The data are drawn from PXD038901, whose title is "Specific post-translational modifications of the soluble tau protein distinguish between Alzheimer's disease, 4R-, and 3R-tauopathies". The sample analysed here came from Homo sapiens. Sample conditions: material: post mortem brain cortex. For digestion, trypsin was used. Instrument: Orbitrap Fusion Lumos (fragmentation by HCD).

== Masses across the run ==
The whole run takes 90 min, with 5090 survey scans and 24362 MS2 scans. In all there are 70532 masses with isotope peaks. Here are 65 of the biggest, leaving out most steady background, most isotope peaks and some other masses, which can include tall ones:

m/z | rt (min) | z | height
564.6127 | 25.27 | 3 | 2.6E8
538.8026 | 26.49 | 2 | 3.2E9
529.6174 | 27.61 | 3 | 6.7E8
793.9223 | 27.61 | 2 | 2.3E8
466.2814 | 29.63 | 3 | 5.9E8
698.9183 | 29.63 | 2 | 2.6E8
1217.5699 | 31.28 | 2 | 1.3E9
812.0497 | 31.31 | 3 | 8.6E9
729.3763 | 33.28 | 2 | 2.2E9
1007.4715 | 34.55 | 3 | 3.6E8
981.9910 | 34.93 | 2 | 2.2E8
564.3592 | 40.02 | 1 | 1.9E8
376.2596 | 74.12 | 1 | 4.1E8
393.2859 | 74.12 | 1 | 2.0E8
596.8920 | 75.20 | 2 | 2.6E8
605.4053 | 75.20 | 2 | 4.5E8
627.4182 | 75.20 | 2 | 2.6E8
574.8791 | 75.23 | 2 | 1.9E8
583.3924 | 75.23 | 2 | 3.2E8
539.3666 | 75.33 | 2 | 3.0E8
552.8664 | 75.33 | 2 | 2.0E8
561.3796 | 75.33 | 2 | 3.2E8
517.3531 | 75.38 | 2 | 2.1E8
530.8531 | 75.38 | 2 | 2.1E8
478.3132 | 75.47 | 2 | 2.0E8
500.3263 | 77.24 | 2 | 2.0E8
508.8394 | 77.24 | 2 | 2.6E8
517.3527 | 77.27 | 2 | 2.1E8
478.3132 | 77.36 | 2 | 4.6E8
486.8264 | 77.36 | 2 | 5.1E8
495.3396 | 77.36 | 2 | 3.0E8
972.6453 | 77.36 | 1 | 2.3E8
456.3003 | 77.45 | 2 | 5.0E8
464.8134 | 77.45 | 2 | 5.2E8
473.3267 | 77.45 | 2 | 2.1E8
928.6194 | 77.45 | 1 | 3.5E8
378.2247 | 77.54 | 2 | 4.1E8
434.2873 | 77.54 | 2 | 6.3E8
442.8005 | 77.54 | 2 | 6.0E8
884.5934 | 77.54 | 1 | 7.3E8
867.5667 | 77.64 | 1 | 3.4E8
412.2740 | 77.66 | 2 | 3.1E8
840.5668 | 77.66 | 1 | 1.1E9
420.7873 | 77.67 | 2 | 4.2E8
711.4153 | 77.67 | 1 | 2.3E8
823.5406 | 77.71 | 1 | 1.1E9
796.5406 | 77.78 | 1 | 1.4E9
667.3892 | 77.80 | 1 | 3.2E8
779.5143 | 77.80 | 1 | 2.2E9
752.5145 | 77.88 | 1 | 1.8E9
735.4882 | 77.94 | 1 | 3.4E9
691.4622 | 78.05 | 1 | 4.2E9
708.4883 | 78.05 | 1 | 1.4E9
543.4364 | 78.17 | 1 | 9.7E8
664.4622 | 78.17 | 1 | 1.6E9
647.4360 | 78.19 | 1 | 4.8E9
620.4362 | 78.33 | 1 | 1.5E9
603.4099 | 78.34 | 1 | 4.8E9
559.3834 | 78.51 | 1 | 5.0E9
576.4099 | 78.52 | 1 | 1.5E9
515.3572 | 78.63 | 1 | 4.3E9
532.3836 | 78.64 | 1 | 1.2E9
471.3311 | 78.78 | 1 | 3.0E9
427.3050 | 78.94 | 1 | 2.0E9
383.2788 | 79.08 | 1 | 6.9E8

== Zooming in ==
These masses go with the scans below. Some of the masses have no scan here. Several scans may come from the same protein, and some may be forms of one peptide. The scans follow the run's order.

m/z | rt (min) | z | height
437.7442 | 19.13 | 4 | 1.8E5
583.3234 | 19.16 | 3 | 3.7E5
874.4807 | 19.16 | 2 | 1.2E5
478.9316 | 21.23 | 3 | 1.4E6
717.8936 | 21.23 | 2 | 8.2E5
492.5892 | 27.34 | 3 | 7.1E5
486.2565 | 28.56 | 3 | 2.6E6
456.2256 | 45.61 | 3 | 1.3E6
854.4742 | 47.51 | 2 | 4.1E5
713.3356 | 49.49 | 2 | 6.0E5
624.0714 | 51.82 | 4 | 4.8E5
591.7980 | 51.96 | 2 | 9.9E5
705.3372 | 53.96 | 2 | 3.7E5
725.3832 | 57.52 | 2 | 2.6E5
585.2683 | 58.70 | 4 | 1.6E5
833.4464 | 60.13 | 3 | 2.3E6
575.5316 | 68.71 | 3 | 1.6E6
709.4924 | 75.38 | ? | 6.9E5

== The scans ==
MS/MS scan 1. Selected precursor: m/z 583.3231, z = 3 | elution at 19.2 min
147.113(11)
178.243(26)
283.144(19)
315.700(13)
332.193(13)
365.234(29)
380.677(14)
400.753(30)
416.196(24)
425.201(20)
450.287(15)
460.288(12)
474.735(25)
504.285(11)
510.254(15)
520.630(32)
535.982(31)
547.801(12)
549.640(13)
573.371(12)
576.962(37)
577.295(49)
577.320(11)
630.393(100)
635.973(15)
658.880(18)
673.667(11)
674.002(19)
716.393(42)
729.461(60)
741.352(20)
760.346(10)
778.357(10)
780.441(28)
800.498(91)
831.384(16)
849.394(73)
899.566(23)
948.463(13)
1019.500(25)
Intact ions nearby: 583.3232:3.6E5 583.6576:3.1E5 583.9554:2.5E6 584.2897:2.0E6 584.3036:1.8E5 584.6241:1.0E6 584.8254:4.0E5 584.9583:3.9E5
Peaks accounted for: y(1) (147.11), y(6)²⁺ (315.70), y(3) (332.19), y(7)²⁺ (365.23), b(8)-H2O²⁺ (380.68), y(8)²⁺ (400.75), b(9)-H2O²⁺ (416.20), b(9)²⁺ (425.20), y(9)²⁺ (450.29), y(4) (460.29), b(10)²⁺ (474.74), b(11)²⁺ (510.25), y(16)³⁺ (520.63), y(17)³⁺ (549.64), y(5) (573.37), parent-H2O³⁺ (577.32), y(6) (630.39), y(14)²⁺ (658.88), y(15)²⁺ (716.39), y(7) (729.46), b(8)-H2O (760.35), b(8) (778.36), y(16)²⁺ (780.44), y(8) (800.50), b(9)-H2O (831.38), b(9) (849.39), y(9) (899.57), b(10) (948.46), b(11) (1019.50)
Match: TSKDTSASAVAVGLKQGK, very high, 99%
Source protein: Trifunctional enzyme subunit alpha, mitochondrial (HADHA, P40939)

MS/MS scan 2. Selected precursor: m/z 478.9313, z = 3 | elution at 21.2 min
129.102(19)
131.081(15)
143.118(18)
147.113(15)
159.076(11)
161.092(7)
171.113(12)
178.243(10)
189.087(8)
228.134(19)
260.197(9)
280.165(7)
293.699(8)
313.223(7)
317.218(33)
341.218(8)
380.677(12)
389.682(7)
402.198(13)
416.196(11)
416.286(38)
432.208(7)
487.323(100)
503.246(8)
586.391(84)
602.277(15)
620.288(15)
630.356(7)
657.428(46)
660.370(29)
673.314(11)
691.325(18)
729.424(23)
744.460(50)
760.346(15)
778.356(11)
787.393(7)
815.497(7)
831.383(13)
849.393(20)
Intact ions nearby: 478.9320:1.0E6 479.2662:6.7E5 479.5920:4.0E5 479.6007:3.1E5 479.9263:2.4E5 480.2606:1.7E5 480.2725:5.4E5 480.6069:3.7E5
Relative to scan 1, the neutral mass is about 313.18 Da lighter. The peaks in common include that scan's b(8), b(9) and y(1). Moved by the same mass: scan 1's y(5) to 260.20 (y(2) here), y(6) to 317.22 (y(3) here), y(7) to 416.29 (y(4) here), y(8) to 487.32 (y(5) here), y(9) to 586.39 (y(6) here).
Peaks accounted for: y(1)-H2O (129.10), internal SA-CO (131.08), internal AV-CO (143.12), y(1) (147.11), internal SA (159.08), a(2) (161.09), internal AV (171.11), b(2) (189.09), internal AVG (228.13), y(2) (260.20), y(6)²⁺ (293.70), y(3) (317.22), internal AVAV (341.22), b(8)-H2O²⁺ (380.68), b(8)²⁺ (389.68), b(9)-H2O²⁺ (416.20), y(4) (416.29), b(4) (432.21), y(5) (487.32), y(6) (586.39), b(6)-H2O (602.28), b(6) (620.29), y(7) (657.43), b(7)-H2O (673.31), b(7) (691.33), y(8) (744.46), b(8)-H2O (760.35), b(8) (778.36), y(9) (815.50), b(9)-H2O (831.38), b(9) (849.39)
Match: TSKDTSASAVAVGLK, very high, 99%
Source protein: Trifunctional enzyme subunit alpha, mitochondrial (HADHA, P40939)

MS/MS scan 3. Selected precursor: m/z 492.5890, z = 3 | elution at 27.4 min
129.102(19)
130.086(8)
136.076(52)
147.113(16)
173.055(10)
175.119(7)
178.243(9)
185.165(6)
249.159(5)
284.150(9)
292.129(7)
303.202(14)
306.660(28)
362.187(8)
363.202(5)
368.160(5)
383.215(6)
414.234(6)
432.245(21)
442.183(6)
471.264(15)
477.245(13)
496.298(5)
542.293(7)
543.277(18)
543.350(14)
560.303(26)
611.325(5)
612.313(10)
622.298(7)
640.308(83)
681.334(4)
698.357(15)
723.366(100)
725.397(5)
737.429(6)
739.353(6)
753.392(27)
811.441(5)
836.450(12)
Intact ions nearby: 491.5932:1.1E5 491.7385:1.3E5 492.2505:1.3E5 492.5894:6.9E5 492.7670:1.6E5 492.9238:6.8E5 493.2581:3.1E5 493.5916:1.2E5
Peaks accounted for: y(1)-H2O (129.10), y(1)-NH3 (130.09), Imm-Y (136.08), y(1) (147.11), internal YQ (292.13), y(3) (303.20), y(6)²⁺ (362.19), internal GFY (368.16), y(4)-H2O (414.23), y(4) (432.25), b(5) (477.25), y(5)-H2O (542.29), y(5)-NH3 (543.28), y(5) (560.30), a(6) (612.31), b(6)-H2O (622.30), b(6) (640.31), y(6) (723.37), a(7) (725.40), b(7) (753.39), y(7) (836.45)
Match: SGKGFYIYQEGVK, very high, 99%
Source protein: Trifunctional enzyme subunit alpha, mitochondrial (HADHA, P40939)

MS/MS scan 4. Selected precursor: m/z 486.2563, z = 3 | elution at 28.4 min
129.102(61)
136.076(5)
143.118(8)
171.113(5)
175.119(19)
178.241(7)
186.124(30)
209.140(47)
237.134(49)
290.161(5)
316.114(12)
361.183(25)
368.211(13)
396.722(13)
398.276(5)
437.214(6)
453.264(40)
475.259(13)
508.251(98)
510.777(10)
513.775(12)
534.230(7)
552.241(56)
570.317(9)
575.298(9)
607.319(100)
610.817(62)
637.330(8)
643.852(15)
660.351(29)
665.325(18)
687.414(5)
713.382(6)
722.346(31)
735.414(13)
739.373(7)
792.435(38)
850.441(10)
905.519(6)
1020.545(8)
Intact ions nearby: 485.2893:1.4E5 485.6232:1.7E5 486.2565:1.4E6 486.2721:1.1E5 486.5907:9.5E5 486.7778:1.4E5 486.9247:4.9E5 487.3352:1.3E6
Peaks accounted for: internal VA-CO (143.12), internal VA (171.11), y(1) (175.12), internal GK (186.12), a(2) (209.14), b(2) (237.13), b(3)-H2O (290.16), internal AED (316.11), y(3) (361.18), y(6)²⁺ (368.21), y(7)²⁺ (396.72), internal LGKV (398.28), b(4) (437.21), y(8)²⁺ (453.26), b(9)²⁺ (475.26), y(4) (508.25), y(9)²⁺ (510.78), b(5)-H2O (534.23), b(5) (552.24), y(10)²⁺ (575.30), y(5) (607.32), y(11)²⁺ (610.82), a(6) (637.33), y(12)²⁺ (660.35), b(6) (665.33), b(7) (722.35), y(6) (735.41), y(7) (792.44), b(8) (850.44), y(8) (905.52), y(9) (1020.55)
Match: HVAEDLGKVFGER, very high, 99%
Source protein: Trifunctional enzyme subunit alpha, mitochondrial (HADHA, P40939)

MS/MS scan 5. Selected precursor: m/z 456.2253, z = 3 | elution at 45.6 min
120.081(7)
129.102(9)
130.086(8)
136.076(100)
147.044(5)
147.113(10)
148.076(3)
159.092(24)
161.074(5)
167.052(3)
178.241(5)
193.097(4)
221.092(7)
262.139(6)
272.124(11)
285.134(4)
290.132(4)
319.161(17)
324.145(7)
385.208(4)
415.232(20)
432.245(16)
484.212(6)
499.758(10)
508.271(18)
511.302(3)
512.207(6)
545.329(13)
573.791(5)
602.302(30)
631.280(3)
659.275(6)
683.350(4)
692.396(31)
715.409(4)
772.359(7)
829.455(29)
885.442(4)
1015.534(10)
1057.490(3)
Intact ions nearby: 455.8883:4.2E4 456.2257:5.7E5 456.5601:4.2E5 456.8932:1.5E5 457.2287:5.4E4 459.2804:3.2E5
Peaks accounted for: Imm-F (120.08), y(1)-H2O (129.10), y(1)-NH3 (130.09), Imm-Y (136.08), y(1) (147.11), Imm-W (159.09), a(2) (193.10), b(2) (221.09), y(2) (262.14), internal HF (285.13), y(3) (319.16), internal WH (324.15), y(7)²⁺ (415.23), y(4) (432.25), y(8)-NH3²⁺ (499.76), y(8)²⁺ (508.27), internal HFLL (511.30), internal GMWH (512.21), y(5) (545.33), y(9)²⁺ (573.79), y(10)²⁺ (602.30), y(6) (692.40), y(7) (829.46), y(8) (1015.53)
Match: YGMWHFLLGDK, very high, 99%
Source protein: NADH dehydrogenase [ubiquinone] 1 alpha subcomplex subunit 10, mitochondrial (NDUFA10, O95299)

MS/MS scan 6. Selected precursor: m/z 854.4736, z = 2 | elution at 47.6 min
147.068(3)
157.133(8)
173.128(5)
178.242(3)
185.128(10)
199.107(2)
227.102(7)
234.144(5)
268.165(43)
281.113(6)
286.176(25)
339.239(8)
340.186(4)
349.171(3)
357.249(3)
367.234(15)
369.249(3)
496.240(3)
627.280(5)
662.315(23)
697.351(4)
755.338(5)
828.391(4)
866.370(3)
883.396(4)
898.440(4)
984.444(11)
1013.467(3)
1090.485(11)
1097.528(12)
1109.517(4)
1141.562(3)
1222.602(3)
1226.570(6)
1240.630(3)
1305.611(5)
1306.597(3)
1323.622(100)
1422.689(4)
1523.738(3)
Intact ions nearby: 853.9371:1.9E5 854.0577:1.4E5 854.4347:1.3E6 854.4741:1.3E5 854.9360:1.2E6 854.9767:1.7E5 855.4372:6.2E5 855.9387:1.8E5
Peaks accounted for: b(3) (369.25), y(8) (898.44), y(9) (1013.47), y(10) (1141.56), y(11) (1240.63)
Match: (+43.01)-VIIVVKDGPGFYTTR, low, 40%
Source protein: Trifunctional enzyme subunit alpha, mitochondrial (HADHA, P40939), if the peptide is right

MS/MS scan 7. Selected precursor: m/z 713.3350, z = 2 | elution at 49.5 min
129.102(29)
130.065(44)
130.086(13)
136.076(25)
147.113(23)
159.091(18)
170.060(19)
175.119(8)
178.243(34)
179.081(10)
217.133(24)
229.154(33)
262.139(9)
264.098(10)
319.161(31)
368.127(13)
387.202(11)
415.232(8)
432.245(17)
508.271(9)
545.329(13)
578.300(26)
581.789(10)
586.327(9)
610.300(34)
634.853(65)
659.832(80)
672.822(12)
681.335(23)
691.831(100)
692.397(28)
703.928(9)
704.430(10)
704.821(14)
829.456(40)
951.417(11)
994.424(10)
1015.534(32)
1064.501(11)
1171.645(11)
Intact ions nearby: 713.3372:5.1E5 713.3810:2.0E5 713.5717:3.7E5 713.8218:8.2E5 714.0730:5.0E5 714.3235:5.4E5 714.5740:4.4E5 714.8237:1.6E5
Against scan 5, this peptide measures about 59.00 Da heavier. The peaks in common include that scan's y(3), y(4), y(5), y(6), y(7), y(7)²⁺, y(8) and y(8)²⁺.
Peaks accounted for: y(1)-H2O (129.10), y(1)-NH3 (130.09), Imm-Y (136.08), y(1) (147.11), Imm-W (159.09), a(1) (179.08), y(2) (262.14), b(2) (264.10), y(3) (319.16), y(7)²⁺ (415.23), y(4) (432.25), y(8)²⁺ (508.27), y(5) (545.33), y(10)-CH4SO²⁺ (578.30), y(9)²⁺ (581.79), y(10)²⁺ (610.30), parent-CH4SO²⁺ (681.34), y(6) (692.40), parent-NH3²⁺ (704.82), y(7) (829.46), b(7) (994.42), y(8) (1015.53)
Match: (+43.01)-YGM(+15.99)WHFLLGDK, high, 85%
Source protein: NADH dehydrogenase [ubiquinone] 1 alpha subcomplex subunit 10, mitochondrial (NDUFA10, O95299)

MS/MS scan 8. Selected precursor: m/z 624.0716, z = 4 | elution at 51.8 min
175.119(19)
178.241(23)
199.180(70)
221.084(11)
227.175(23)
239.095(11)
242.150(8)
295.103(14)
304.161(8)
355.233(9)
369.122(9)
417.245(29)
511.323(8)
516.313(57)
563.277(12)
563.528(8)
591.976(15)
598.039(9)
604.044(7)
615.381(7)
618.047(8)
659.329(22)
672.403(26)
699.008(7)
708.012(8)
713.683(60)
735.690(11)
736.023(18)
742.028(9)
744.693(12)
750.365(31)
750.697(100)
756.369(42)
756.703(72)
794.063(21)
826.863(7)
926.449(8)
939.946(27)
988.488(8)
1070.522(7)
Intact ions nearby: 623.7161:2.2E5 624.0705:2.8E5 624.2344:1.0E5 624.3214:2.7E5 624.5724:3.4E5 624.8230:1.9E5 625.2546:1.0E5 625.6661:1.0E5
Peaks accounted for: y(1) (175.12), a(2) (199.18), b(2) (227.18), internal LQ (242.15), y(2) (304.16), b(3) (355.23), y(3) (417.25), y(4) (516.31), y(16)³⁺ (591.98), y(5) (615.38), y(18)³⁺ (659.33), y(6) (672.40), y(19)³⁺ (713.68), y(20)³⁺ (756.37), y(20)³⁺ 13C (756.70), y(21)³⁺ (794.06), b(17)²⁺ (939.95), y(18)²⁺ (988.49)
Match: LLQYSDALEHLLTTGQGVVLER and a calcium ion in place of two protons (+37.947 Da), position not fixed by the fragments, high, 90%
Source protein: NADH dehydrogenase [ubiquinone] 1 alpha subcomplex subunit 10, mitochondrial (NDUFA10, O95299)

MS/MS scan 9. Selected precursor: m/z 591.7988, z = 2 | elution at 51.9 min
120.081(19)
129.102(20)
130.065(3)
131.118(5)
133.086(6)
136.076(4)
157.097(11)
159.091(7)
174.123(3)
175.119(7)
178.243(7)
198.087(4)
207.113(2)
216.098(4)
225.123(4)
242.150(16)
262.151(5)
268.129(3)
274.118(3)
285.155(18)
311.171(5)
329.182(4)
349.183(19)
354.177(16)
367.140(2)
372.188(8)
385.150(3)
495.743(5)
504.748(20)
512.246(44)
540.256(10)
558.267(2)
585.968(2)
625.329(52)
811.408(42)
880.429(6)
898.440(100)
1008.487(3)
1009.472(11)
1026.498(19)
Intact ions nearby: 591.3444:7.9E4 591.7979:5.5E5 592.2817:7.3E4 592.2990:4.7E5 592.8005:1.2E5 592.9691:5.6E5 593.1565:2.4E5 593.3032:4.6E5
Peaks accounted for: a(1) (129.10), Imm-Y (136.08), b(1) (157.10), Imm-W (159.09), y(1) (175.12), internal QS-H2O (198.09), internal QS (216.10), y(2) (262.15), b(2)-NH3 (268.13), internal SW (274.12), b(2) (285.16), y(3) (349.18), b(3)-H2O (354.18), b(3) (372.19), y(8)-H2O²⁺ (504.75), y(4) (512.25), b(4)-H2O (540.26), b(4) (558.27), y(5) (625.33), y(6) (811.41), y(7)-H2O (880.43), y(7) (898.44), y(8)-NH3 (1009.47), y(8) (1026.50)
Match: (+43.01)-LQSWLYSSR, high, 85%
Source protein: NADH dehydrogenase [ubiquinone] 1 alpha subcomplex subunit 10, mitochondrial (NDUFA10, O95299)

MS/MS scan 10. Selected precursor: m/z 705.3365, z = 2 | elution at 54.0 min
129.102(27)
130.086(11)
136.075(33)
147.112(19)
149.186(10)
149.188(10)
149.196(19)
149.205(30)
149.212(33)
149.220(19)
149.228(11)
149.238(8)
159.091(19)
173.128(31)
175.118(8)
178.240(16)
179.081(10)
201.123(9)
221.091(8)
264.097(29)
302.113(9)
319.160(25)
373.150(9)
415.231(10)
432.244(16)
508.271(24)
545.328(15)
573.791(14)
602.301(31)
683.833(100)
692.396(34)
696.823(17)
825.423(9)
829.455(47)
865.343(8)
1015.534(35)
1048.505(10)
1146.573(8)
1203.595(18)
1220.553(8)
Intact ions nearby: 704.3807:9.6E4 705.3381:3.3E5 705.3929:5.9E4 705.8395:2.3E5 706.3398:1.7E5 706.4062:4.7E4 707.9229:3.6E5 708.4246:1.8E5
Compared with scan 7, the neutral mass is about 16.00 Da lighter. Shared peaks include scan 7's y(3), y(4), y(5), y(6), y(7), y(7)²⁺, y(8) and y(8)²⁺. Shifted by that mass, divided by the ion's charge: scan 7's y(9)²⁺ to 573.79, y(10)²⁺ to 602.30.
Peaks accounted for: y(1)-H2O (129.10), y(1)-NH3 (130.09), Imm-Y (136.08), y(1) (147.11), Imm-W (159.09), a(1) (179.08), b(2) (264.10), y(3) (319.16), y(7)²⁺ (415.23), y(4) (432.24), y(8)²⁺ (508.27), y(5) (545.33), y(9)²⁺ (573.79), y(10)²⁺ (602.30), y(6) (692.40), parent-NH3²⁺ (696.82), y(7) (829.46), b(6) (865.34), y(8) (1015.53), y(9) (1146.57), y(10) (1203.60)
Match: (+43.01)-YGMWHFLLGDK, high, 85%
Source protein: NADH dehydrogenase [ubiquinone] 1 alpha subcomplex subunit 10, mitochondrial (NDUFA10, O95299)

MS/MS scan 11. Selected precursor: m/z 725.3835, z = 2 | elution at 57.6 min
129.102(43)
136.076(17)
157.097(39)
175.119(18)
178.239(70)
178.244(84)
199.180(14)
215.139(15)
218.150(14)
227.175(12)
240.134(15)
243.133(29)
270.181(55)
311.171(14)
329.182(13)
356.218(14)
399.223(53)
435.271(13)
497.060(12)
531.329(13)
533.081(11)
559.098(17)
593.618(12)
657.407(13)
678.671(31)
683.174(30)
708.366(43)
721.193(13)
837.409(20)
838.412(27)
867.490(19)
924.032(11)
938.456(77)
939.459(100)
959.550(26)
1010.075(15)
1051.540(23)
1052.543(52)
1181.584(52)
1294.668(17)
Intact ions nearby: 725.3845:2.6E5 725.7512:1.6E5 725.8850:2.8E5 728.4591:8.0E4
Peaks accounted for: a(1) (129.10), b(1) (157.10), y(1) (175.12), b(2) (270.18), internal LEI (356.22), b(3) (399.22), y(3) (435.27), y(6) (708.37), y(7) (837.41), y(8) (938.46), y(9) (1051.54)
Match: (+43.01)-LLEITEGSEFLR, high, 90%
Source protein: Iron-sulfur cluster assembly 2 homolog, mitochondrial (ISCA2, Q86U28)

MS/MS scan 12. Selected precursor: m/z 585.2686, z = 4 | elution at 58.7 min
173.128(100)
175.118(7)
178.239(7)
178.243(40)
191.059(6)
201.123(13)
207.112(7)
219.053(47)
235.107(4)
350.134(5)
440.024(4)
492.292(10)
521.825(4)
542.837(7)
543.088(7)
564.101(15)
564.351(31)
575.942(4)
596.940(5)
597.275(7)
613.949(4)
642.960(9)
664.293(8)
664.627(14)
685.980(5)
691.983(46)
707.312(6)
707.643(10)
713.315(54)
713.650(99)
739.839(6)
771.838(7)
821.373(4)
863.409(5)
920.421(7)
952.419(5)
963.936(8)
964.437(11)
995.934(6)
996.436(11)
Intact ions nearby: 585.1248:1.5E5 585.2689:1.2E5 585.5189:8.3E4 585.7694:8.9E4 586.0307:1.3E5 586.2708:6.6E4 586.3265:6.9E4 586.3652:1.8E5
Peaks accounted for: a(2) (173.13), y(1) (175.12), b(2) (201.12), internal FSD (350.13), y(4) (492.29), y(12)-CH4SO²⁺ (739.84), y(12)²⁺ (771.84), y(13)²⁺ (821.37), y(15)-CH4SO²⁺ (920.42), y(15)²⁺ (952.42), y(16)-CH4SO²⁺ (963.94), y(16)-CH4SO²⁺ 13C (964.44), y(16)²⁺ (995.93), y(16)²⁺ 13C (996.44)
Match: SIFSDFVFLEAM(+15.99)YNQGFIR plus a calcium ion in place of two protons (+37.947 Da), site not determined, low, 40%
Source protein: NADH dehydrogenase [ubiquinone] 1 alpha subcomplex subunit 10, mitochondrial (NDUFA10, O95299), if the peptide is right

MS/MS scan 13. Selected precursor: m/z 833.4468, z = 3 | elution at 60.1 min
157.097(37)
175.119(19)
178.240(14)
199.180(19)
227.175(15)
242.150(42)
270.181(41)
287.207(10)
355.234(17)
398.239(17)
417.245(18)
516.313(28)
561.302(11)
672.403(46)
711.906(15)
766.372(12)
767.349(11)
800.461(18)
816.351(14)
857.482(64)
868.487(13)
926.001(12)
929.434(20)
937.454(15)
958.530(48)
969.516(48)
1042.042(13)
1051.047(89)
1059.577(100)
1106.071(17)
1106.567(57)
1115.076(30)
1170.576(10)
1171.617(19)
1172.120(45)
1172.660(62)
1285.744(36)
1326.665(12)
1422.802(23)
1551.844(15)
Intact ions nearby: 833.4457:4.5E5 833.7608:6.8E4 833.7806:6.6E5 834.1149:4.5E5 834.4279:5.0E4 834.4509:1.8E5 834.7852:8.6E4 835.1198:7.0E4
Against scan 8, the neutral mass is about 5.06 Da heavier. Recurring here: that scan's y(1), y(3), y(4) and y(6).
Peaks accounted for: b(1) (157.10), y(1) (175.12), internal LL-CO (199.18), internal LL (227.18), internal LQ (242.15), b(2) (270.18), b(3) (398.24), y(3) (417.25), y(4) (516.31), b(4) (561.30), y(6) (672.40), y(13)²⁺ (711.91), y(7) (800.46), y(8) (857.48), y(16)²⁺ (868.49), y(17)²⁺ (926.00), y(9) (958.53), y(18)²⁺ (969.52), y(19)-H2O²⁺ (1042.04), y(19)²⁺ (1051.05), y(10) (1059.58), y(20)-H2O²⁺ (1106.07), y(20)-NH3²⁺ (1106.57), y(20)²⁺ (1115.08), y(21)²⁺ (1171.62), y(21)²⁺ 13C (1172.12), y(11) (1172.66), y(12) (1285.74), b(11) (1326.67), y(13) (1422.80), y(14) (1551.84)
Match: (+43.01)-LLQYSDALEHLLTTGQGVVLER, moderate, 80%
Source protein: NADH dehydrogenase [ubiquinone] 1 alpha subcomplex subunit 10, mitochondrial (NDUFA10, O95299), if the peptide is right

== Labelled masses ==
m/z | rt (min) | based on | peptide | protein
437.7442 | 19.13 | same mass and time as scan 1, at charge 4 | TSKDTSASAVAVGLKQGK | HADHA
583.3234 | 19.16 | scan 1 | TSKDTSASAVAVGLKQGK | HADHA
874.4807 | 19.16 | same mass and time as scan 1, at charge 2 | TSKDTSASAVAVGLKQGK | HADHA
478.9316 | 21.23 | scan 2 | TSKDTSASAVAVGLK | HADHA
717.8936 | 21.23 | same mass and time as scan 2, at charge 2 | TSKDTSASAVAVGLK | HADHA
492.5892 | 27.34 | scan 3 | SGKGFYIYQEGVK | HADHA
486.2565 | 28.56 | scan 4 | HVAEDLGKVFGER | HADHA
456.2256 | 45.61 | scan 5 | YGMWHFLLGDK | NDUFA10
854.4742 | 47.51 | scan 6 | (+43.01)-VIIVVKDGPGFYTTR (only a guess) | HADHA, if the peptide is right
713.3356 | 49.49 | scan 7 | (+43.01)-YGM(+15.99)WHFLLGDK | NDUFA10
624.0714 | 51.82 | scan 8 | LLQYSDALEHLLTTGQGVVLER + a calcium ion in place of two protons (+37.947 Da) (site open) | NDUFA10
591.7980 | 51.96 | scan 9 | (+43.01)-LQSWLYSSR | NDUFA10
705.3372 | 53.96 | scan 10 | (+43.01)-YGMWHFLLGDK | NDUFA10
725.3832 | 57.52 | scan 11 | (+43.01)-LLEITEGSEFLR | ISCA2
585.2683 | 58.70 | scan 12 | SIFSDFVFLEAM(+15.99)YNQGFIR plus a calcium ion in place of two protons (+37.947 Da), site not determined (only a guess) | NDUFA10, if the peptide is right
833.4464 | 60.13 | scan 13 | (+43.01)-LLQYSDALEHLLTTGQGVVLER (uncertain) | NDUFA10, if the peptide is right
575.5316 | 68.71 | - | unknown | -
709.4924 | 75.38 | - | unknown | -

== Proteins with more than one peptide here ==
- Scans 1, 2, 3 and 4: 4 peptides of Trifunctional enzyme subunit alpha, mitochondrial (HADHA, P40939). These scans cover residues 517-534, 598-610 and 632-644 of its 763 residues. Scan 6 may belong here too.
- Scans 5, 7, 8, 9 and 10: 3 peptides of NADH dehydrogenase [ubiquinone] 1 alpha subcomplex subunit 10, mitochondrial (NDUFA10, O95299). These scans cover residues 38-48 and 131-161 of its 355 residues. Scans 12 and 13 may belong here too.